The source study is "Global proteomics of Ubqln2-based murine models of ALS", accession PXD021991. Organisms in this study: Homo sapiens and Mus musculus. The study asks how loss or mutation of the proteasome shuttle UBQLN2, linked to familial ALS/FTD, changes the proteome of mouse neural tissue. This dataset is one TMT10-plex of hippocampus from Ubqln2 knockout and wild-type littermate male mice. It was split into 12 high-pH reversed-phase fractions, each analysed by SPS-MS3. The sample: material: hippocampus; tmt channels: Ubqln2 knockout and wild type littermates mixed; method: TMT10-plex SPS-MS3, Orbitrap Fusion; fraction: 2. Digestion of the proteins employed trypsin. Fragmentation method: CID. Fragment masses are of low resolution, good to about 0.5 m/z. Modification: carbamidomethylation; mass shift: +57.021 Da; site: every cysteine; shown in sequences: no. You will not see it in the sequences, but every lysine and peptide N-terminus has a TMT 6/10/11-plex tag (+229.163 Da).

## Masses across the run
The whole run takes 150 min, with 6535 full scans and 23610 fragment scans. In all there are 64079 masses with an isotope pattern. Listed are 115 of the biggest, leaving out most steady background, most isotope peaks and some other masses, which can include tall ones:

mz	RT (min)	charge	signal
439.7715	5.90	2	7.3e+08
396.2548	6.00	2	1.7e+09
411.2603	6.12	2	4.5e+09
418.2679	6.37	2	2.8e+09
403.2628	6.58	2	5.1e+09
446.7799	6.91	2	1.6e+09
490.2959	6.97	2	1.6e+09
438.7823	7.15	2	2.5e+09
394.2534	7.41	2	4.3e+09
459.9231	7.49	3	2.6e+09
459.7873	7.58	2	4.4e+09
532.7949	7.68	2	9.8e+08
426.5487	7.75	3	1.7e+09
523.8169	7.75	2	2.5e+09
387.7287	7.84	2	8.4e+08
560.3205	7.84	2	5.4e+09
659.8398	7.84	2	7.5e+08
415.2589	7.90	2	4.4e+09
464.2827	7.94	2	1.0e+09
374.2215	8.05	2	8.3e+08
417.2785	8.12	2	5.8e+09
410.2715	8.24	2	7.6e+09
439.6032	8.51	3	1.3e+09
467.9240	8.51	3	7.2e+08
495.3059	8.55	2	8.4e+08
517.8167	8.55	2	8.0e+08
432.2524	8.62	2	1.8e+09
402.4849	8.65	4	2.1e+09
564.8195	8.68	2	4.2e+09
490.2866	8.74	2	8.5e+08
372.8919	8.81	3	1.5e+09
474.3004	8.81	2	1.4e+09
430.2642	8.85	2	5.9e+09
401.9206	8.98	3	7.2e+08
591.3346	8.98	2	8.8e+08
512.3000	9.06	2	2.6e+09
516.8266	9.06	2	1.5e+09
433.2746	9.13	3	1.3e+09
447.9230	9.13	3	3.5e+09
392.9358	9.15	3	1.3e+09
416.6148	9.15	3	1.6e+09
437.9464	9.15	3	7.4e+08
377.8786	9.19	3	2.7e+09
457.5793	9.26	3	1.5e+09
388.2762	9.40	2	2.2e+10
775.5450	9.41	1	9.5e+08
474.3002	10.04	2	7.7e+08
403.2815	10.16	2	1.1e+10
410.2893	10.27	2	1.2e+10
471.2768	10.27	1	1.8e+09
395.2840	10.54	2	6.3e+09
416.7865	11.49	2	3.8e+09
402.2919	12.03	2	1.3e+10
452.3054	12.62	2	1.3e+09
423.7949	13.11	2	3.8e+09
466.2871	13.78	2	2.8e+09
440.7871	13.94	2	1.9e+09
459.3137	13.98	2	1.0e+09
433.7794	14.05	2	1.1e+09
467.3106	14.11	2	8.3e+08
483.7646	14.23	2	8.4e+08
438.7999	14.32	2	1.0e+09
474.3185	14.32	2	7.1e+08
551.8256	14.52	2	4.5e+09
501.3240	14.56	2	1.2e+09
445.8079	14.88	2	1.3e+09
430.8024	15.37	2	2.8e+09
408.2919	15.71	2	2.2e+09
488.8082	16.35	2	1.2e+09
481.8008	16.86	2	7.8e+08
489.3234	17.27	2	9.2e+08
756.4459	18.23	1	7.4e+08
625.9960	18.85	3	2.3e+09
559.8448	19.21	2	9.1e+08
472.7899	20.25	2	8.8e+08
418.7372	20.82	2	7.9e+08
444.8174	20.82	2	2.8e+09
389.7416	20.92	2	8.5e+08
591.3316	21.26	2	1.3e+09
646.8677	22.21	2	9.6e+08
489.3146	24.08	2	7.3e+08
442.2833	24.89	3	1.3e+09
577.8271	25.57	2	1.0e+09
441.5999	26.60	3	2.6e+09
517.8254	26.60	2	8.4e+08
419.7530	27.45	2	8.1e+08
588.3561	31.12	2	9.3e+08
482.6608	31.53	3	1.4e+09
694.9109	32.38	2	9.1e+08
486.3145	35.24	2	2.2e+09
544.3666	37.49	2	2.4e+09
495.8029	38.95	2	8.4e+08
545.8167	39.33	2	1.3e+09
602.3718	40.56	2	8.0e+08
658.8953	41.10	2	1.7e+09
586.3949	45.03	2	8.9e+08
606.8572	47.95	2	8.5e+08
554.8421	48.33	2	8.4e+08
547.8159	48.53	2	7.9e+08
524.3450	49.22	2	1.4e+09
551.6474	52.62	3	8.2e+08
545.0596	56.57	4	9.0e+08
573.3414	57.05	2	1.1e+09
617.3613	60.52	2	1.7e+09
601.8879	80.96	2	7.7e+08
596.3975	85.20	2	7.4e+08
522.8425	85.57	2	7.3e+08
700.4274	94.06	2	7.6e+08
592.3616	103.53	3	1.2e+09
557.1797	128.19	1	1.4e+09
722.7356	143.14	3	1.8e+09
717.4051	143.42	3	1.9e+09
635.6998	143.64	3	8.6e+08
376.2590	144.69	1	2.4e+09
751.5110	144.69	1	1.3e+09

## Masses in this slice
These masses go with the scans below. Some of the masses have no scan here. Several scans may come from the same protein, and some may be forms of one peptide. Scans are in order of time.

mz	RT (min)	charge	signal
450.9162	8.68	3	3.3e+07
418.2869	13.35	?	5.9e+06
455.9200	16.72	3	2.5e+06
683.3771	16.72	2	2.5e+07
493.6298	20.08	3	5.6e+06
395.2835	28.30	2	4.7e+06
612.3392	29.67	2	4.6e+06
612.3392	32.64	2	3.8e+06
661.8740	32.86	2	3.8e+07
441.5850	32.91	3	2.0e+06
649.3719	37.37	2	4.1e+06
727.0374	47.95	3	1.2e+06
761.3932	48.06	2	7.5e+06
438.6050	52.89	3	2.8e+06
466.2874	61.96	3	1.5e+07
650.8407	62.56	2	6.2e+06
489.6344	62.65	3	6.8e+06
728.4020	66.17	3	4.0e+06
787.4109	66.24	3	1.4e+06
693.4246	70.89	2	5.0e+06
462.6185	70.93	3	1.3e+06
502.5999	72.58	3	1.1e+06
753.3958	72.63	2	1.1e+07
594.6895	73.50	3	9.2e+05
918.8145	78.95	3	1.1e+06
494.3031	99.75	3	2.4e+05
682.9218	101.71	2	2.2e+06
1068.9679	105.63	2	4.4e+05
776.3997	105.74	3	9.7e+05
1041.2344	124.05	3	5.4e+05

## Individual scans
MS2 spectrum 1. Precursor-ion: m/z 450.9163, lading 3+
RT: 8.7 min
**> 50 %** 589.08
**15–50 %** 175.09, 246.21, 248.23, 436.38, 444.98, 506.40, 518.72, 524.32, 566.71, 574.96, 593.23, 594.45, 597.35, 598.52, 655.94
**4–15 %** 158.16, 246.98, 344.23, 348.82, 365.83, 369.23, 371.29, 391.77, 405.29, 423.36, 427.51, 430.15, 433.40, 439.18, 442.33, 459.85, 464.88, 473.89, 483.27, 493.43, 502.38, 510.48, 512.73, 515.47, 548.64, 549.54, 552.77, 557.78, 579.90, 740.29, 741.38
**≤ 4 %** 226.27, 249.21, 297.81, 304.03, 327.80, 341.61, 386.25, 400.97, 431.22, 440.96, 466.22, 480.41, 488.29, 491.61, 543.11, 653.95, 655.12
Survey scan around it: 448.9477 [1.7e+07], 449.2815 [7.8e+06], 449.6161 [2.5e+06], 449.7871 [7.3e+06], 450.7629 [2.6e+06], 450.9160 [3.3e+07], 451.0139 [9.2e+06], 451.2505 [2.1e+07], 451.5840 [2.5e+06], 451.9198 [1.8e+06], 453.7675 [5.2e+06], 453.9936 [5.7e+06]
Peptide: RPQFSTTER
Certainty: near certain
Source protein: Serine/threonine-protein phosphatase 2B catalytic subunit gamma isoform (Ppp3cc, P48455)
Identified fragments: {"b(8)^2": 589.08, "y(1)": 175.09, "b(7)^2": 524.32, "y(5)": 593.23, "precursor-H2O^3": 444.98, "b(8)-H2O^2": 579.90, "b(7)-H2O^2": 515.47, "b(2) or y(8)^2": 483.27, "y(3)": 405.29, "b(6)^2": 473.89, "y(6)": 740.29, "b(5)^2": 423.36, "b(1)": 386.25}

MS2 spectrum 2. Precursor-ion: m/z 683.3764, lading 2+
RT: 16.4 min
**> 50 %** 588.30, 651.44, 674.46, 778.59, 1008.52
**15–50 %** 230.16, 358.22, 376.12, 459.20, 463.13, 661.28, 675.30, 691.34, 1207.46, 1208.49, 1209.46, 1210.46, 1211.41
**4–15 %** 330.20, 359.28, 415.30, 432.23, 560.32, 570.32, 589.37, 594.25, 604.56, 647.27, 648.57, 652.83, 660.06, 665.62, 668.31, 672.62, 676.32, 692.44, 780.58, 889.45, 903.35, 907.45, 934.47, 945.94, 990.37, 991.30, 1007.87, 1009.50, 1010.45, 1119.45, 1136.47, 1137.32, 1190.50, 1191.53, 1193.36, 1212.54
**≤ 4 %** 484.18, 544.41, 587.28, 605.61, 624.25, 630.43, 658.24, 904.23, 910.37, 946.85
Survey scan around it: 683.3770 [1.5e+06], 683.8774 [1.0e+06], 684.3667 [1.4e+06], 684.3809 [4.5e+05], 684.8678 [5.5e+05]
Peptide: QTESPMSK
Certainty: near certain
Source protein: MAP7 domain-containing protein 2 (Map7d2, A2AG50)
Identified fragments: {"precursor-H2O^2": 674.46, "y(5)": 778.59, "b(3)": 588.30, "y(7)": 1008.52, "y(4)": 691.34, "b(1)": 358.22, "y(2)": 463.13, "y(1)": 376.12, "b(2)": 459.20, "y(6)": 907.45, "y(7) iso1": 1009.50, "a(1)": 330.20, "b(7)": 990.37, "b(6)": 903.35, "b(3) iso1": 589.37, "y(4) iso1": 692.44, "b(7) iso1": 991.30, "a(3)": 560.32, "y(6)-H2O": 889.45, "b(3)-H2O": 570.32, "y(3)": 594.25, "b(4)-NH3": 658.24, "b(6) iso1": 904.23}

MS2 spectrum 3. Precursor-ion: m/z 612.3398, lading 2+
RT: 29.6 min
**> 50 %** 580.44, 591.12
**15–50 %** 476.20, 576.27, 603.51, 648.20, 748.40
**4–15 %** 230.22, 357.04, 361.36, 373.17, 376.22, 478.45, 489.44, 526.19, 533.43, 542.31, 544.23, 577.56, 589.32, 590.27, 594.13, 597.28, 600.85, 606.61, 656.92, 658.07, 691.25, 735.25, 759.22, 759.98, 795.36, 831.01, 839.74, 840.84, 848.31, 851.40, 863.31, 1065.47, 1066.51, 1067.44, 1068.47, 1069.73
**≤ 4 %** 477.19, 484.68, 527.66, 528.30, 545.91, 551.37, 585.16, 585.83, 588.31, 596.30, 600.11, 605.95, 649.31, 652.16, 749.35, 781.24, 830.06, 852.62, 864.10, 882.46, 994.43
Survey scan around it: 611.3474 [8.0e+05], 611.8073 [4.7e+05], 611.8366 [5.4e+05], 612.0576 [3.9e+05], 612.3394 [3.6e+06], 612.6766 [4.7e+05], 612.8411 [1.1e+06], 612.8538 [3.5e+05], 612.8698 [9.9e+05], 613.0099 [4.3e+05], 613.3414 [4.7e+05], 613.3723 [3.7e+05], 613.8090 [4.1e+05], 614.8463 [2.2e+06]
Peptide: MDGDVTK
Certainty: near certain
Source protein: Leptin receptor (Lepr, P48356)
Identified fragments: {"y(3)": 576.27, "b(4)": 648.20, "precursor-H2O^2": 603.51, "b(2)": 476.20, "y(5)": 748.40, "y(1)": 376.22, "b(6)": 848.31, "y(5) iso1": 749.35, "b(4) iso1": 649.31}

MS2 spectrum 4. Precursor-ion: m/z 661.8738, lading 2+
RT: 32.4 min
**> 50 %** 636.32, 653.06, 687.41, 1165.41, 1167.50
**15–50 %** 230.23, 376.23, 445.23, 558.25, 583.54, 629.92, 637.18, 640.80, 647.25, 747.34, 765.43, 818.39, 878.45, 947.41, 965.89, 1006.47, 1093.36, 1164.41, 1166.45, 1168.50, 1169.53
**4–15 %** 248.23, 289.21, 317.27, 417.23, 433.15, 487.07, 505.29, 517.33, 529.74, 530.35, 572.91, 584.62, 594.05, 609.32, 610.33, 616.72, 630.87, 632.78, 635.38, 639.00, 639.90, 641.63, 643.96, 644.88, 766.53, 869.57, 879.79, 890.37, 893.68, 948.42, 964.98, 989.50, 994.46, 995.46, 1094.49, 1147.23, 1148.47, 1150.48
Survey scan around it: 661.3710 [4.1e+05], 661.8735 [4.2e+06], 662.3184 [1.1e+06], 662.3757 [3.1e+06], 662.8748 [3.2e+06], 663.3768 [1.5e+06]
Peptide: SQLEMEK
Certainty: near certain
Source protein: Protein phosphatase 1 regulatory subunit 12A (Ppp1r12a, Q9DBR7)
Identified fragments: {"precursor-H2O^2": 653.06, "b(4)": 687.41, "y(3)": 636.32, "y(4)": 765.43, "y(1)": 376.23, "b(3)": 558.25, "b(6)": 947.41, "y(5)": 878.45, "b(2)": 445.23, "b(5)": 818.39, "y(3) iso1": 637.18, "y(6)": 1006.47, "y(4)-H2O": 747.34, "y(2)": 505.29, "b(1)": 317.27, "b(6) iso1": 948.42, "a(2)": 417.23, "a(1)": 289.21, "y(6)-NH3": 989.50, "y(4) iso1": 766.53, "a(3)": 530.35}

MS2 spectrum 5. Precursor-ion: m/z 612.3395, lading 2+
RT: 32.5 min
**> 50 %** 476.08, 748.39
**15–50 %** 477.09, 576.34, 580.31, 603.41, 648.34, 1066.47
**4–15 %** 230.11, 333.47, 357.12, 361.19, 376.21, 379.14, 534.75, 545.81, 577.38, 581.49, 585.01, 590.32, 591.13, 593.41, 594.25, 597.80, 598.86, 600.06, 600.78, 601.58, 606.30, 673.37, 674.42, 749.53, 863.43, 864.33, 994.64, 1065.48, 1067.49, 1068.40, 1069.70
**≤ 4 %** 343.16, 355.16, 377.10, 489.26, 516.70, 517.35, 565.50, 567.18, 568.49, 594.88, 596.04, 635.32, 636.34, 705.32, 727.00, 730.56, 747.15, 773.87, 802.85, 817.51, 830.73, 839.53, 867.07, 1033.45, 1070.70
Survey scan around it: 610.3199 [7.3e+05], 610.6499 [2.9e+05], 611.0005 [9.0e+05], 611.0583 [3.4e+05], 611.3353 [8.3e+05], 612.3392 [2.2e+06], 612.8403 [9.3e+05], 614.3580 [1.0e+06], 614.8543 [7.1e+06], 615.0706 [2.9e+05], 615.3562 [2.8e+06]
Same precursor as scan 3, but 3 min later. Recurring here: scan 3's b(2), b(4), y(1), y(3) and y(5).
Peptide: MDGDVTK
Certainty: very likely
Source protein: Leptin receptor (Lepr, P48356)
Identified fragments: {"b(2)": 476.08, "y(5)": 748.39, "y(3)": 576.34, "b(4)": 648.34, "precursor-H2O^2": 603.41, "b(2) iso1": 477.09, "y(6)": 863.43, "y(1)": 376.21, "y(5) iso1": 749.53, "b(1)": 361.19, "y(3) iso1": 577.38, "y(4)-H2O": 673.37, "y(6) iso1": 864.33, "y(1) iso1": 377.10}

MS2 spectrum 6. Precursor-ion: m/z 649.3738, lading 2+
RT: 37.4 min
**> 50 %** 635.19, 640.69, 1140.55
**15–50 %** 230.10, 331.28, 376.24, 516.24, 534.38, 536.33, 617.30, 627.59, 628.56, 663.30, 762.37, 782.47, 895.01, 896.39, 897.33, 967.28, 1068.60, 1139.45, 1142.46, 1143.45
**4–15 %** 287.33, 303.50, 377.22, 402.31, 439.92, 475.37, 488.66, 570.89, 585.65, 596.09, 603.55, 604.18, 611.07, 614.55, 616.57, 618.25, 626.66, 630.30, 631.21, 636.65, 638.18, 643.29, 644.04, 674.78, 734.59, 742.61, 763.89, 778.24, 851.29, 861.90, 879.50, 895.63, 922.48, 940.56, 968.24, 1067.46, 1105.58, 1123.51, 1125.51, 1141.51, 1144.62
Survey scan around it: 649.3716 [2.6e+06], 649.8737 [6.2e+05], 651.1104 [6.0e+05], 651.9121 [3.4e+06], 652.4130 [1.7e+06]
Peptide: TANFVCK
Certainty: near certain
Source protein: Splicing factor, suppressor of white-apricot homolog (Sfswap, Q3USH5)
Identified fragments: {"precursor-H2O^2": 640.69, "y(3)": 635.19, "y(3)-H2O": 617.30, "y(2)": 536.33, "y(5)": 896.39, "b(5)": 762.37, "b(3)": 516.24, "y(1)": 376.24, "y(4)": 782.47, "y(6)": 967.28, "b(4)": 663.30, "b(1)": 331.28, "y(5) iso1": 897.33, "b(2)": 402.31, "y(6) iso1": 968.24, "y(3)-H2O iso1": 618.25, "b(6)": 922.48, "y(5)-NH3": 879.50, "y(1) iso1": 377.22}

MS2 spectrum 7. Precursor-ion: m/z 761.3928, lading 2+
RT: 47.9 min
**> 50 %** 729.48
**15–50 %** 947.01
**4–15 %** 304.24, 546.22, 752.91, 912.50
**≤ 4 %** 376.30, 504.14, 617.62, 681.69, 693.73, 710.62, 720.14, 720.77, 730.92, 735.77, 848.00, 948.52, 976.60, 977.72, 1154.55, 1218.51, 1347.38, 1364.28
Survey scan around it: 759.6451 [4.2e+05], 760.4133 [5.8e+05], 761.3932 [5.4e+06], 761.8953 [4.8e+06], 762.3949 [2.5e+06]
Peptide: M[Oxidation]NGVTLDLEER
Certainty: very likely
Source protein: Contactin-associated protein-like 2 (Cntnap2, Q9CPW0)
Identified fragments: {"y(4)": 546.22, "y(2)": 304.24, "b(7)": 976.60, "b(9)": 1218.51, "b(7) iso1": 977.72}

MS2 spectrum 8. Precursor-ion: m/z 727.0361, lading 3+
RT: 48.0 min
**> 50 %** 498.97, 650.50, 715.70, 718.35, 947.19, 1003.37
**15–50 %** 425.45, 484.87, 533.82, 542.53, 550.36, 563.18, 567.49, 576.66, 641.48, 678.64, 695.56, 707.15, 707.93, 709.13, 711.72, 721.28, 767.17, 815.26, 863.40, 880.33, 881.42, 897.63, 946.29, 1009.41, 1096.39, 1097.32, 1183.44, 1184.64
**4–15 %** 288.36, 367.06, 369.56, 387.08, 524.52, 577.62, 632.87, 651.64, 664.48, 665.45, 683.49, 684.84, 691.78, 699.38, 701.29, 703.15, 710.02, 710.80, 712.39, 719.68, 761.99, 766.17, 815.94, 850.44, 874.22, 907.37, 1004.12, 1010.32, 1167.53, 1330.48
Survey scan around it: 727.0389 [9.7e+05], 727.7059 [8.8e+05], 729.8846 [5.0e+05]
Peptide: HPVTGQFSSENSEYVLR
Certainty: near certain
Source protein: Pleckstrin homology domain-containing family A member 7 (Plekha7, Q3UIL6)
Identified fragments: {"b(7)^2": 498.97, "b(10)^2": 650.50, "b(16)^2": 1003.37, "b(6)^2": 425.45, "b(8)^2": 542.53, "b(10)-H2O^2": 641.48, "y(7)": 880.33, "b(15)^2": 946.29, "y(9)": 1096.39, "y(8)": 1009.41, "b(11)^2": 707.15, "b(9)-H2O^2": 576.66, "b(3)": 563.18, "y(4)": 550.36, "y(9) iso1": 1097.32, "b(5)": 721.28, "y(10)": 1183.44, "b(13)^2": 815.26, "b(1)": 367.06, "y(16)^2": 907.37, "y(3)": 387.08, "y(8) iso1": 1010.32, "y(11)": 1330.48, "y(6)": 766.17}

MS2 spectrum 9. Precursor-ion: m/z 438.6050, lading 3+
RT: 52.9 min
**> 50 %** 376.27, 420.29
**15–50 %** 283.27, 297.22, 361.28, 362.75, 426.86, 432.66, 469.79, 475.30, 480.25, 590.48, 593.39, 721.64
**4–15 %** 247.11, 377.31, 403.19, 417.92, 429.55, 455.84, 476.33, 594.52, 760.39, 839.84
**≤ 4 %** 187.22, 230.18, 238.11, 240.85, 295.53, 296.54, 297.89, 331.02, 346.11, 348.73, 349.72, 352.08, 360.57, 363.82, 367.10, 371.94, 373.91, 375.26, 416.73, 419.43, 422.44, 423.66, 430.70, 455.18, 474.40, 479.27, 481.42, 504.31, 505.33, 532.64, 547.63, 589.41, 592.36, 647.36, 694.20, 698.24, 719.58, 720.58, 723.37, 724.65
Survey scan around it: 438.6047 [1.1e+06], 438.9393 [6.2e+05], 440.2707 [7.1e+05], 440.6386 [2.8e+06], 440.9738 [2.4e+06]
Peptide: HLIMDVK
Certainty: near certain
Source protein: Solute carrier family 15 member 2 (Slc15a2, Q9ES07)
Identified fragments: {"b(5)^2": 420.29, "y(1)": 376.27, "b(3)": 593.39, "y(3)": 590.48, "y(4)": 721.64, "y(4)^2": 361.28, "b(4)^2": 362.75, "b(6)^2": 469.79, "b(3)^2": 297.22, "precursor-H2O^3": 432.66, "y(2)": 475.30, "b(2)": 480.25, "b(3) iso1": 594.52, "y(1) iso1": 377.31, "y(5)^2": 417.92, "y(2) iso1": 476.33, "b(1)": 367.10, "b(2) iso1": 481.42, "y(6)^2": 474.40, "b(2)^2": 240.85}

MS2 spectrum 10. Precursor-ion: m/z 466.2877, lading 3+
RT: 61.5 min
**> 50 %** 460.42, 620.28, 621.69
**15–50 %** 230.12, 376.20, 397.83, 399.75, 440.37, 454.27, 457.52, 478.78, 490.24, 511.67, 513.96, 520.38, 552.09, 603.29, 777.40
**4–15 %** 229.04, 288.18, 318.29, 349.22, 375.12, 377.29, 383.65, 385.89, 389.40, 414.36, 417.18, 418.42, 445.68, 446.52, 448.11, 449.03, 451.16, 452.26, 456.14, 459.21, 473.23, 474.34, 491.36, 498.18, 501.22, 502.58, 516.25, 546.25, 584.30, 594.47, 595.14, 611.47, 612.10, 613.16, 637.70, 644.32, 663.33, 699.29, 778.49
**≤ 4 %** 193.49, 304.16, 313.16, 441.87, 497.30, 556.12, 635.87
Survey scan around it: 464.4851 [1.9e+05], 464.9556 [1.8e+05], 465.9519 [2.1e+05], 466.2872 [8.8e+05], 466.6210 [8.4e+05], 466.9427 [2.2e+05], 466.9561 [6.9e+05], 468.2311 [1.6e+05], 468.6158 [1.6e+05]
Peptide: RFFNLNK
Certainty: very likely
Source protein: Cytoplasmic aconitate hydratase (Aco1, P28271)
Identified fragments: {"precursor-H2O^3": 460.42, "y(2)": 490.24, "b(6)^2": 511.67, "y(1)": 376.20, "b(5)^2": 454.27, "b(4)^2": 397.83, "y(3)": 603.29, "b(2)-NH3": 516.25, "y(2)-NH3": 473.23, "b(3)-NH3": 663.33, "y(2) iso1": 491.36, "y(1) iso1": 377.29}

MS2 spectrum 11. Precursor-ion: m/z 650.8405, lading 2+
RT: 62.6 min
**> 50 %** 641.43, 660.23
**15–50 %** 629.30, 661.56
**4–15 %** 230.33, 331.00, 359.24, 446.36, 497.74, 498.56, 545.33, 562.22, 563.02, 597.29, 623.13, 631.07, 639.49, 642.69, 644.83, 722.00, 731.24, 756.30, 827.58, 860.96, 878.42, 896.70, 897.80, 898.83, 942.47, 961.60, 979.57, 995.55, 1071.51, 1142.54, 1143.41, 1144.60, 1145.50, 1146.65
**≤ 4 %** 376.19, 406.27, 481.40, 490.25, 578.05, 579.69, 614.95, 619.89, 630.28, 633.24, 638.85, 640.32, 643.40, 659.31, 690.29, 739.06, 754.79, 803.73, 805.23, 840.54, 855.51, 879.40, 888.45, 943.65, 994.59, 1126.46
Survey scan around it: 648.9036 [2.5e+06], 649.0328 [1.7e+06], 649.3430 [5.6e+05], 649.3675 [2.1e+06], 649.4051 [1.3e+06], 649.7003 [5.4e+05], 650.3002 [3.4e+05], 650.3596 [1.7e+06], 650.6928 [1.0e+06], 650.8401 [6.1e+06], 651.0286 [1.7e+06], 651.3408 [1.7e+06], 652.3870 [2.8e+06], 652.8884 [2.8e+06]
Peptide: ESVDAFTFR
Certainty: near certain
Source protein: Kelch-like protein 26 (Klhl26, Q8BGY4)
Identified fragments: {"y(5)": 641.43, "b(4)": 660.23, "b(6)": 878.42, "b(5)": 731.24, "b(1)": 359.24, "y(8)": 942.47, "b(7)": 979.57, "b(2)": 446.36, "y(6)": 756.30, "b(7)-H2O": 961.60, "b(3)": 545.33, "b(8)": 1126.46, "y(8) iso1": 943.65, "y(3)-NH3": 406.27, "y(7)": 855.51, "b(6) iso1": 879.40}

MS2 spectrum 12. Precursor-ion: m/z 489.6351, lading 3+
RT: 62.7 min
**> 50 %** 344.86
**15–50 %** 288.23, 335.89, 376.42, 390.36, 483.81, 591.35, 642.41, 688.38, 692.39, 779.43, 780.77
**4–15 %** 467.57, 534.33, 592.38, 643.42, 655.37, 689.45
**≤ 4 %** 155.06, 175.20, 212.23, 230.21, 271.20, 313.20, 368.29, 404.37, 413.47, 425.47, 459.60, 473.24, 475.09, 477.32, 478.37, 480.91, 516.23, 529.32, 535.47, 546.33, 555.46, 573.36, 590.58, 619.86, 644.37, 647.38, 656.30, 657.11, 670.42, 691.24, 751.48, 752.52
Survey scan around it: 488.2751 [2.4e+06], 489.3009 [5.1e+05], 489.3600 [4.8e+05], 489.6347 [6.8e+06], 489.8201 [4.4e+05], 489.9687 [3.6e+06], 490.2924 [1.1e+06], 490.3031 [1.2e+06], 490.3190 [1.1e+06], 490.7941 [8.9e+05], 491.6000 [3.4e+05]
Peptide: WLLHPGGTK
Certainty: near certain
Source protein: Reelin (Reln, Q60841)
Identified fragments: {"y(5)^2": 344.86, "b(4)": 779.43, "precursor-H2O^3": 483.81, "b(4)^2": 390.36, "y(5)-H2O^2": 335.89, "b(3)": 642.41, "y(5)": 688.38, "y(4)": 591.35, "y(1)": 376.42, "y(3)": 534.33, "b(3) iso1": 643.42, "y(5) iso1": 689.45, "y(4) iso1": 592.38, "y(3) iso1": 535.47, "y(2)": 477.32, "y(6)-H2O^2": 404.37, "b(2)": 529.32, "y(6)^2": 413.47, "y(2) iso1": 478.37}

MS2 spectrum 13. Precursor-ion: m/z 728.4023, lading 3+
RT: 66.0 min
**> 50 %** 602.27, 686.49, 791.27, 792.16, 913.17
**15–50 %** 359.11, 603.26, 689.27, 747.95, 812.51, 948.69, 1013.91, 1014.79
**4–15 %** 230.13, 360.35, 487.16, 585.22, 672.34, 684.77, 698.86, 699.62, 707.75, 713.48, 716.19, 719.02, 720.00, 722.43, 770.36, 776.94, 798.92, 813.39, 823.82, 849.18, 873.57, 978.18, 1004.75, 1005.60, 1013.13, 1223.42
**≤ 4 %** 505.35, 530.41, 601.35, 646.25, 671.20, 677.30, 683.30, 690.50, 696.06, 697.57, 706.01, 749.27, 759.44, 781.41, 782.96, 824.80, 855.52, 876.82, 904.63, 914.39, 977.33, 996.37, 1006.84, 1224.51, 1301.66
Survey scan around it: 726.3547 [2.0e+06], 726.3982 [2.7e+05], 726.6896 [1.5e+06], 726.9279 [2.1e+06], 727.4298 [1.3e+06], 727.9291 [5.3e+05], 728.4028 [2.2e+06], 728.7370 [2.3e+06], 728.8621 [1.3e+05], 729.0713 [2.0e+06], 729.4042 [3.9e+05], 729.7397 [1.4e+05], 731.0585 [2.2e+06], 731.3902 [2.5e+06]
Peptide: EQDSPPMKPGALDAIR
Certainty: near certain
Source protein: Reticulon-1 (Rtn1, Q8K0T0)
Identified fragments: {"y(15)^2 or b(13)^2": 913.17, "y(13)^2": 791.27, "b(3)": 602.27, "b(8)^2": 686.49, "y(8)": 812.51, "y(3) or b(1)": 359.11, "b(14)^2": 948.69, "y(12)^2": 747.95, "b(4)": 689.27, "b(3) iso1": 603.26, "y(8) iso1": 813.39, "precursor-H2O^3": 722.43, "b(15)^2": 1004.75, "y(14)^2": 849.18, "b(4)-NH3": 672.34, "y(11)^2": 699.62, "b(2)": 487.16, "b(11)^2": 798.92, "b(4)-H2O": 671.20}

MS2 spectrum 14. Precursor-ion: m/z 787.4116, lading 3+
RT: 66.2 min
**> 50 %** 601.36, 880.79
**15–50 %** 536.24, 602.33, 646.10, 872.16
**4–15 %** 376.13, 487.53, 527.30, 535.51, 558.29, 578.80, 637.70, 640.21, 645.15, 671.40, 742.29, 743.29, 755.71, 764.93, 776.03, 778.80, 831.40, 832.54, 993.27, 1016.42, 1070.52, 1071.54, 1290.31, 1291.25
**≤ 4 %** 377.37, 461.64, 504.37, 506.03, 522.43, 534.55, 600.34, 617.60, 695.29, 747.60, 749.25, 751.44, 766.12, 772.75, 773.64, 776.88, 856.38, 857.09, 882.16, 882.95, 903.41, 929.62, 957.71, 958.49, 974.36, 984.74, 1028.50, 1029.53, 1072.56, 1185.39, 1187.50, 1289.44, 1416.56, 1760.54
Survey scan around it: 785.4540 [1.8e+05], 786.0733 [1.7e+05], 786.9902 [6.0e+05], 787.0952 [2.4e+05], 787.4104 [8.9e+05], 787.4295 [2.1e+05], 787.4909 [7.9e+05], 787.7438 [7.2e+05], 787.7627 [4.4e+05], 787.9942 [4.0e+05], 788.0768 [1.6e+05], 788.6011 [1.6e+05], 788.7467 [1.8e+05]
Peptide: SPLIESTANMEN[Deamidated]NQPQK
Certainty: long shot
Other contenders: SPLIESTANMENN[Deamidated]QPQK (long shot); SPLIESTANMENNQ[Deamidated]PQK (long shot); SPLIESTAN[Deamidated]MENNQPQK (long shot)
Source protein: Protein phosphatase 1 regulatory subunit 12A (Ppp1r12a, Q9DBR7)
Identified fragments under the best match: {"b(14)^2": 880.79, "y(3)": 601.36, "y(3) iso1": 602.33, "y(7)-NH3": 1070.52, "y(1)": 376.13, "b(10)^2": 637.70, "b(3)": 527.30, "b(4)": 640.21, "b(8)": 1028.50, "y(2)": 504.37, "b(7)": 957.71, "b(6)": 856.38, "b(5)-H2O": 751.44}

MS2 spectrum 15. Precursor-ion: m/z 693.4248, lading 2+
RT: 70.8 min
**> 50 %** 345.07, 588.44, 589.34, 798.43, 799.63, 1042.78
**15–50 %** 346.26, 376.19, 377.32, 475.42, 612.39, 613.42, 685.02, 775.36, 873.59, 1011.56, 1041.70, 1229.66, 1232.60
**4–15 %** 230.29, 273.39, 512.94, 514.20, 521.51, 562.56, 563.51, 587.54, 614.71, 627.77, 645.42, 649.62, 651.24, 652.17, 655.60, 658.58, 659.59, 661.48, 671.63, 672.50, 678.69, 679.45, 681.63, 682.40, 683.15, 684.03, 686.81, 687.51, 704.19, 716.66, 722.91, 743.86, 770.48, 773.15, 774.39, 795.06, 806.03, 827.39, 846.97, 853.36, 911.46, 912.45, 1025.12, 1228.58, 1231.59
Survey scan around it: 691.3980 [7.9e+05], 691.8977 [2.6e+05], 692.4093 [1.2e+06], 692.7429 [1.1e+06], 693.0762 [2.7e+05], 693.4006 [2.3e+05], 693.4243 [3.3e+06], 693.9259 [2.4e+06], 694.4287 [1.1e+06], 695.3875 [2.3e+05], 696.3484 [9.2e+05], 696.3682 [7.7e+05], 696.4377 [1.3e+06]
Peptide: DPAVADLVK
Certainty: near certain
Source protein: Protein CREG2 (Creg2, Q8BGC9)
Identified fragments: {"b(1)": 345.07, "y(3)": 588.44, "b(6)": 798.43, "y(1)": 376.19, "y(8)": 1041.70, "y(6)": 873.59, "b(4)": 612.39, "y(2)": 475.42, "y(5)": 774.39, "a(6)": 770.48, "b(7)": 911.46, "y(8)^2": 521.51}

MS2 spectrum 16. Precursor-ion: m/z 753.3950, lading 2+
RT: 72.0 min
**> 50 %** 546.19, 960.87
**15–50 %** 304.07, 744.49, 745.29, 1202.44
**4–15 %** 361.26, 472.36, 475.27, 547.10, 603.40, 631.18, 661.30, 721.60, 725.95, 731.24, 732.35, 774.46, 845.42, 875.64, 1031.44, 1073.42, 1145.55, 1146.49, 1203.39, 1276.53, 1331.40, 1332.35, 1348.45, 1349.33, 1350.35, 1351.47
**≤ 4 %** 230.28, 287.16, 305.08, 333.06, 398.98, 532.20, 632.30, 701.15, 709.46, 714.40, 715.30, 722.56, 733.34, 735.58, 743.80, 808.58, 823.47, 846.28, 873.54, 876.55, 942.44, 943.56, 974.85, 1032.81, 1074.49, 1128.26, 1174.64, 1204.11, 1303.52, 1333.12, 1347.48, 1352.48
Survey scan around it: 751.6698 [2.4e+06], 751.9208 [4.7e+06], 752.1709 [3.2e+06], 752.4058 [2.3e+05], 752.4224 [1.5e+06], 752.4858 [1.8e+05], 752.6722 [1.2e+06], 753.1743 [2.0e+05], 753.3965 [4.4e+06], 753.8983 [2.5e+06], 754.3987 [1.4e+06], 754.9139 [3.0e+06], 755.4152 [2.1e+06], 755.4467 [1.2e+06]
Relative to scan 7, the neutral mass is about 16.00 Da lighter. Recurring here: scan 7's y(2) and y(4). Moved by the same mass: that scan's b(9) to 1202.44.
Peptide: MNGVTLDLEER
Certainty: near certain
Source protein: Contactin-associated protein-like 2 (Cntnap2, Q9CPW0)
Identified fragments: {"y(4)": 546.19, "y(2)": 304.07, "b(9)": 1202.44, "precursor-H2O^2": 744.49, "b(10)": 1331.40, "b(5)": 732.35, "y(4) iso1": 547.10, "y(10)": 1145.55, "b(8)": 1073.42, "y(7)": 875.64, "b(4)": 631.18, "b(9) iso1": 1203.39, "b(2)": 475.27, "b(6)": 845.42, "y(5)": 661.30, "b(1)": 361.26, "y(9)": 1031.44, "a(4)": 603.40, "y(10) iso1": 1146.49, "b(10) iso1": 1332.35, "y(6)": 774.46, "b(3)": 532.20, "b(4) iso1": 632.30, "b(7)-H2O": 942.44, "b(8) iso1": 1074.49, "a(1)": 333.06, "b(5)-NH3": 715.30, "b(5)-H2O": 714.40, "b(5) iso1": 733.34, "y(7) iso1": 876.55, "a(9)": 1174.64, "b(6) iso1": 846.28, "y(2)-NH3": 287.16}

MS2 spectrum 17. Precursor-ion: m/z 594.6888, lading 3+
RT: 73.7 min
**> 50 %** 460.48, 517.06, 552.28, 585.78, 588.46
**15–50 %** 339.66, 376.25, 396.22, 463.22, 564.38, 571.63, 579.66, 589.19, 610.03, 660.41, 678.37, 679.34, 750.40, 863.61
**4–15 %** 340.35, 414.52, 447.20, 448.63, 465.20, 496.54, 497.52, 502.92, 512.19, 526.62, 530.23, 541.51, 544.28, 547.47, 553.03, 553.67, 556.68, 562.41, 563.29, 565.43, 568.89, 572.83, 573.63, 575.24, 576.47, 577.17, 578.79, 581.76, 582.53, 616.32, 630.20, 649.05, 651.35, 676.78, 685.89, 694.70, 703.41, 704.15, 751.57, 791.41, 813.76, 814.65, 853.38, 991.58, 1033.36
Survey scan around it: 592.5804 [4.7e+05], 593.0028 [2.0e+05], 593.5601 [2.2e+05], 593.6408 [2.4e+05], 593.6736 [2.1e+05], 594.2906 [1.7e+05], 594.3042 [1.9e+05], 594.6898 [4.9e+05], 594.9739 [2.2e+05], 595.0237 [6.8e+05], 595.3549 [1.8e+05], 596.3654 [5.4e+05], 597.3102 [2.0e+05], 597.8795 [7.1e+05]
Peptide: LPTHIQLADTSK
Certainty: near certain
Source protein: Muscular LMNA-interacting protein (Mlip, Q5FW52)
Identified fragments: {"b(6)^2": 460.48, "b(7)^2": 517.06, "b(8)^2": 552.28, "y(4)": 679.34, "y(5)": 750.40, "b(9)^2": 610.03, "y(1)": 376.25, "y(2)": 463.22, "y(3)": 564.38, "b(4)-H2O or b(10)^2": 660.41, "b(4)^2": 339.66, "b(4)": 678.37, "b(5)^2": 396.22, "y(6)": 863.61, "b(10)-H2O^2": 651.35, "b(5)": 791.41, "b(11)^2": 704.15, "y(7)": 991.58, "y(5) iso1": 751.57, "y(7)^2": 496.54}

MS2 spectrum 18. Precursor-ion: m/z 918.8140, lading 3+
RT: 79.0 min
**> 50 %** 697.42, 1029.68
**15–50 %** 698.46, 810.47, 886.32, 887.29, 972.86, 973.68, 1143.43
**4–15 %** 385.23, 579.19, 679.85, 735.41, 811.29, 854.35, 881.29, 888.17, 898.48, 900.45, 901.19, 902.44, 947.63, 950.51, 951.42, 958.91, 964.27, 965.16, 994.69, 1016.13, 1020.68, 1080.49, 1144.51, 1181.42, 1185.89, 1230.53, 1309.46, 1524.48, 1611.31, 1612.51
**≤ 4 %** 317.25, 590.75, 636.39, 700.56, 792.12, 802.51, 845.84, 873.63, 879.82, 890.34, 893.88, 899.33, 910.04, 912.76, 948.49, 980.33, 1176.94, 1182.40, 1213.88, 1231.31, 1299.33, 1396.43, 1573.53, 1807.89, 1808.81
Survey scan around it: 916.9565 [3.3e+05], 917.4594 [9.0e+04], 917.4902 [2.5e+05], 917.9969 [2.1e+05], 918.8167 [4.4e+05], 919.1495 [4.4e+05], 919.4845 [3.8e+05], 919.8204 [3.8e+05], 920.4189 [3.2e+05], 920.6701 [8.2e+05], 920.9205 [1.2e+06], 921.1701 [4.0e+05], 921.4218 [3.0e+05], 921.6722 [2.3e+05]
Peptide: SVYGVTDETQSQSPVHIPSQPIR
Certainty: near certain
Source protein: Regulator of G-protein signaling 6 (Rgs6, Q9Z2H2)
Identified fragments: {"y(6)": 697.42, "b(17)^2": 1029.68, "b(16)^2": 972.86, "y(7)": 810.47, "y(10)": 1143.43, "y(6) iso1": 698.46, "y(10) iso1": 1144.51, "y(8)": 947.63, "b(20)^2": 1185.89, "b(7)": 951.42, "b(5)": 735.41, "b(9)": 1181.42, "b(8)": 1080.49, "y(7) iso1": 811.29, "b(10)": 1309.46, "b(3)": 579.19, "y(11)": 1230.53, "y(3)": 385.23, "b(12)": 1524.48, "y(12)^2": 679.85, "b(15) iso1": 1808.81, "b(9) iso1": 1182.40, "b(15)": 1807.89, "b(4)": 636.39, "b(11)": 1396.43, "b(14)-H2O^2": 845.84, "b(1)": 317.25, "y(8) iso1": 948.49}

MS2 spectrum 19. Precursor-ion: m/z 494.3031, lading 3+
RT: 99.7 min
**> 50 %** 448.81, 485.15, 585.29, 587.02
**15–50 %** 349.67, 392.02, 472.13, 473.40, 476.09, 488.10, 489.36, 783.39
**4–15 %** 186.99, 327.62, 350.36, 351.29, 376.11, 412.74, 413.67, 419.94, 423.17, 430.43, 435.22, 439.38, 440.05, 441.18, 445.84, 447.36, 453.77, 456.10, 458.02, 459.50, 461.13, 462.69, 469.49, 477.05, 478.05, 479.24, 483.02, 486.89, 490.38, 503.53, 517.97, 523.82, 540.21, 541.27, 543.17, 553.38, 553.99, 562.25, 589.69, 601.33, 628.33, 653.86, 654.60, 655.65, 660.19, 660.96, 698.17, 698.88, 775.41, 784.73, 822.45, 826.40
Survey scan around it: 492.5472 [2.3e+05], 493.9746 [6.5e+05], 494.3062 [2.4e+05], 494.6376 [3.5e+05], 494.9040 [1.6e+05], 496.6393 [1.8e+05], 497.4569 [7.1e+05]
Peptide: EILLEMFK
Certainty: very likely
Source protein: Threonine--tRNA ligase 2, cytoplasmic (TARS3, A2RTX5, Homo sapiens)
Identified fragments: {"b(3)": 585.29, "y(5)^2": 448.81, "y(4)": 783.39, "precursor-H2O^3": 488.10, "b(4)^2": 349.67, "y(4)^2": 392.02, "b(2)": 472.13, "y(1)": 376.11, "y(3)^2": 327.62}

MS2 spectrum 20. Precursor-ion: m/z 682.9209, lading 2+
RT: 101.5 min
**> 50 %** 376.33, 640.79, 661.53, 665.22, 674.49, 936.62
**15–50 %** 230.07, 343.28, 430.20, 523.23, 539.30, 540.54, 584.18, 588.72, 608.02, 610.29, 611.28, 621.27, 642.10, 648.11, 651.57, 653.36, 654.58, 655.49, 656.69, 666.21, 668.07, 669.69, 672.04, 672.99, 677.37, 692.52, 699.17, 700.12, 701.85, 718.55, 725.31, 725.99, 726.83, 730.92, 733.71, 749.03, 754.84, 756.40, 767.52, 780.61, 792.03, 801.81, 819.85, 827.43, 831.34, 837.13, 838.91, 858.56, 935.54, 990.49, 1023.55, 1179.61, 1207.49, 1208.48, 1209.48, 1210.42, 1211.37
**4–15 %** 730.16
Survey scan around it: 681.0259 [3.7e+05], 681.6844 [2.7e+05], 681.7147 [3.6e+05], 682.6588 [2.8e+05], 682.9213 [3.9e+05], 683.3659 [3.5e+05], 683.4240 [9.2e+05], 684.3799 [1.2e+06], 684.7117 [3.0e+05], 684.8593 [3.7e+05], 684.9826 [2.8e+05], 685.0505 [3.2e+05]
Peptide: LSPLWYK
Certainty: near certain
Source protein: Reelin (Reln, Q60841)
Identified fragments: {"y(1)": 376.33, "b(2)": 430.20, "y(5)": 935.54, "y(2)": 539.30, "b(1)": 343.28, "y(3)": 725.31}

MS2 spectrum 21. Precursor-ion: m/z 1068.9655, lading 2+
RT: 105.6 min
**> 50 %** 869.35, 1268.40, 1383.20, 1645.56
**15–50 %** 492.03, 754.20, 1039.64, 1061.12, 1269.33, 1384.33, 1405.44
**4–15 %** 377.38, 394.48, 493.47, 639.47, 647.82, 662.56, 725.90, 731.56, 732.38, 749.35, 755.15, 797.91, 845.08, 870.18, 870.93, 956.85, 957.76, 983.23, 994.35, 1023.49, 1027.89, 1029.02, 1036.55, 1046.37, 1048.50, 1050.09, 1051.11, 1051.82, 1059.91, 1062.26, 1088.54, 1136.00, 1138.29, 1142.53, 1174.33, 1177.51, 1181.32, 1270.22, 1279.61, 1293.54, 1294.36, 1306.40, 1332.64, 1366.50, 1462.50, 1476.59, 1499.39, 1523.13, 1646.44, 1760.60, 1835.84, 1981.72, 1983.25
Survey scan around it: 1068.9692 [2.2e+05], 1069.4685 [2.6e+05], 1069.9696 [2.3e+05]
Peptide: FDFDDGGCYVGGWEAGR
Certainty: near certain
Source protein: Junctophilin-4 (Jph4, Q80WT0)
Identified fragments: {"y(12)": 1268.40, "b(5)": 869.35, "y(15)": 1645.56, "y(12) iso1": 1269.33, "b(4)": 754.20, "b(2)": 492.03, "b(10)": 1405.44, "y(9)": 994.35, "precursor-H2O^2": 1059.91, "b(5) iso1": 870.18, "b(9)": 1306.40, "y(16)": 1760.60, "b(4) iso1": 755.15, "y(15) iso1": 1646.44, "b(11)": 1462.50, "b(7)": 983.23, "y(13)-NH3": 1366.50}

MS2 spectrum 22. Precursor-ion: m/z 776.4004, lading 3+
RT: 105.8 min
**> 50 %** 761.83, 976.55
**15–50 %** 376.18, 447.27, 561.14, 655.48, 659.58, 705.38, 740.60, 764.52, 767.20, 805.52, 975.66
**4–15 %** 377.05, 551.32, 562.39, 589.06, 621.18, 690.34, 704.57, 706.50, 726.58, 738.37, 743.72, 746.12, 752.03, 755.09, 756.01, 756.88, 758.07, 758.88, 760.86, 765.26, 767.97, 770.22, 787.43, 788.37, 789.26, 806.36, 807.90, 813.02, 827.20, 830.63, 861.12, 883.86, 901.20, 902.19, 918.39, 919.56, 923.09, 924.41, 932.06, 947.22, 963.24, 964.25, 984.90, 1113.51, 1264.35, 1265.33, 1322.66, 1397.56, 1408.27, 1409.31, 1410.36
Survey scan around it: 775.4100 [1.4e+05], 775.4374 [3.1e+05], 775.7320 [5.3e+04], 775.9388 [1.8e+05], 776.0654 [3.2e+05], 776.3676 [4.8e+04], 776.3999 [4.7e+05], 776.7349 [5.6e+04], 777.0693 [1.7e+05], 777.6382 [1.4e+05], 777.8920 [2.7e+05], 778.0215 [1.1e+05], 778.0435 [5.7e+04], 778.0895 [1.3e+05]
Peptide: AAIYGEEWCVIDENAK as its M+1 isotope
Certainty: near certain
Source protein: Protein IMPACT (Impact, O55091)
Identified fragments: {"b(11)^2": 761.83, "y(5)": 805.52, "y(1)": 376.18, "b(5)": 705.38, "b(15)^2": 975.66, "y(2)": 447.27, "b(9)^2": 655.48, "y(4)": 690.34, "b(10)^2": 704.57, "y(1) iso1": 377.05, "y(6)": 918.39, "y(5)-NH3": 788.37, "y(5)-H2O": 787.43, "b(5) iso1": 706.50, "y(5)-NH3 iso1": 789.26}

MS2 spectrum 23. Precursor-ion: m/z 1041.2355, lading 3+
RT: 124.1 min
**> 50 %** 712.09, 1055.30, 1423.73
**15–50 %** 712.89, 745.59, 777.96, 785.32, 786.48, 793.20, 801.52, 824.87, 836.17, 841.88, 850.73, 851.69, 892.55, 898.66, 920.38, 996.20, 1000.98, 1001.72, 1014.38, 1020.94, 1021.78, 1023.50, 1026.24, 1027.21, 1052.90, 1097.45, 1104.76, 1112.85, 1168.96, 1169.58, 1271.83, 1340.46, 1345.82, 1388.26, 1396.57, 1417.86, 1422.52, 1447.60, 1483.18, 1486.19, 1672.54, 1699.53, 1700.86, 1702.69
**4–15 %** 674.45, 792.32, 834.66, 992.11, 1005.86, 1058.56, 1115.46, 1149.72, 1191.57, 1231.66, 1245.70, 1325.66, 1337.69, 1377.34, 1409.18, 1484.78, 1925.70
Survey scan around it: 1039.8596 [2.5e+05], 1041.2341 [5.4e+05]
Peptide: TLSSPSNRPSGEASVPPTSAALPFLPVGR
Certainty: toss-up
Other contenders: NIM[Oxidation]ALRNHLVSSTPATDYFLQQK (long shot)
Source protein: Ataxin-2-like protein (Atxn2l, Q7TQH0), if the peptide is right
Identified fragments under the best match: {"y(14)^2": 712.09, "y(10)-NH3": 1023.50, "y(7)": 785.32, "y(14)": 1422.52, "b(15)^2": 850.73, "b(9)": 1169.58, "y(8) or b(16)^2": 898.66, "b(21)^2": 1112.85, "y(7) iso1": 786.48, "y(28)^2 or b(26)^2": 1396.57, "b(22)^2": 1168.96, "y(13)": 1325.66}

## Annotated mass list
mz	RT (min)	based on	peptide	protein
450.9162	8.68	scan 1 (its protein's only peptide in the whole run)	RPQFSTTER	Ppp3cc (rests on one peptide)
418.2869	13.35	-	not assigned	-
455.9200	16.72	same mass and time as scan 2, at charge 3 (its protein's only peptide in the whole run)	QTESPMSK	Map7d2 (rests on one peptide)
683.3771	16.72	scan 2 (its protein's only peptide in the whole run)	QTESPMSK	Map7d2 (rests on one peptide)
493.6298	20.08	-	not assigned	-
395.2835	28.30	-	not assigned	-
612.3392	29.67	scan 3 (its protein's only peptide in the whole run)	MDGDVTK	Lepr (rests on one peptide)
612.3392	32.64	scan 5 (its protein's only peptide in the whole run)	MDGDVTK	Lepr (rests on one peptide)
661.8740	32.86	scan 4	SQLEMEK	Ppp1r12a
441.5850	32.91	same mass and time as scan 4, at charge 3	SQLEMEK	Ppp1r12a
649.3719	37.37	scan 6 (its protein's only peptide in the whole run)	TANFVCK	Sfswap (rests on one peptide)
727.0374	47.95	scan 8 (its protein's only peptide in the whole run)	HPVTGQFSSENSEYVLR	Plekha7 (rests on one peptide)
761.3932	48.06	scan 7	M[Oxidation]NGVTLDLEER	Cntnap2
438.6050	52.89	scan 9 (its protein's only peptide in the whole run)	HLIMDVK	Slc15a2 (rests on one peptide)
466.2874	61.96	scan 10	RFFNLNK	Aco1
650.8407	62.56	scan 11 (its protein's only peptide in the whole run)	ESVDAFTFR	Klhl26 (rests on one peptide)
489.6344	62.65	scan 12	WLLHPGGTK	Reln
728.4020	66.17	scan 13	EQDSPPMKPGALDAIR	Rtn1
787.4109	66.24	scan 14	SPLIESTANMEN[Deamidated]NQPQK (site uncertain)	Ppp1r12a
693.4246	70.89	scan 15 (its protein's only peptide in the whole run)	DPAVADLVK	Creg2 (rests on one peptide)
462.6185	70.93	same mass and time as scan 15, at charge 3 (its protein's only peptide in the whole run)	DPAVADLVK	Creg2 (rests on one peptide)
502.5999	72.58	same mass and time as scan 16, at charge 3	MNGVTLDLEER	Cntnap2
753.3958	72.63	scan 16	MNGVTLDLEER	Cntnap2
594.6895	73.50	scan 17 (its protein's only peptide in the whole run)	LPTHIQLADTSK	Mlip (rests on one peptide)
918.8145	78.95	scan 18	SVYGVTDETQSQSPVHIPSQPIR	Rgs6
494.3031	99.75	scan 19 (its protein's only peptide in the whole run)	EILLEMFK	TARS3 (rests on one peptide)
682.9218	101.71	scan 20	LSPLWYK	Reln
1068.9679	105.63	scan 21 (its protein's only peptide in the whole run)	FDFDDGGCYVGGWEAGR	Jph4 (rests on one peptide)
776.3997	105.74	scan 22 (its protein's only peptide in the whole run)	AAIYGEEWCVIDENAK as its M+1 isotope	Impact (rests on one peptide)
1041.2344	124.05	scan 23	TLSSPSNRPSGEASVPPTSAALPFLPVGR (uncertain)	Atxn2l, if the peptide is right

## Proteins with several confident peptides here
- Scans 4 and 14: 2 peptides of Protein phosphatase 1 regulatory subunit 12A (Ppp1r12a, Q9DBR7). These scans cover residues 299-315 and 977-983 of its 1029 residues.
- Scans 12 and 20: 2 peptides of Reelin (Reln, Q60841). These scans cover residues 1459-1465 and 2336-2344 of its 3461 residues.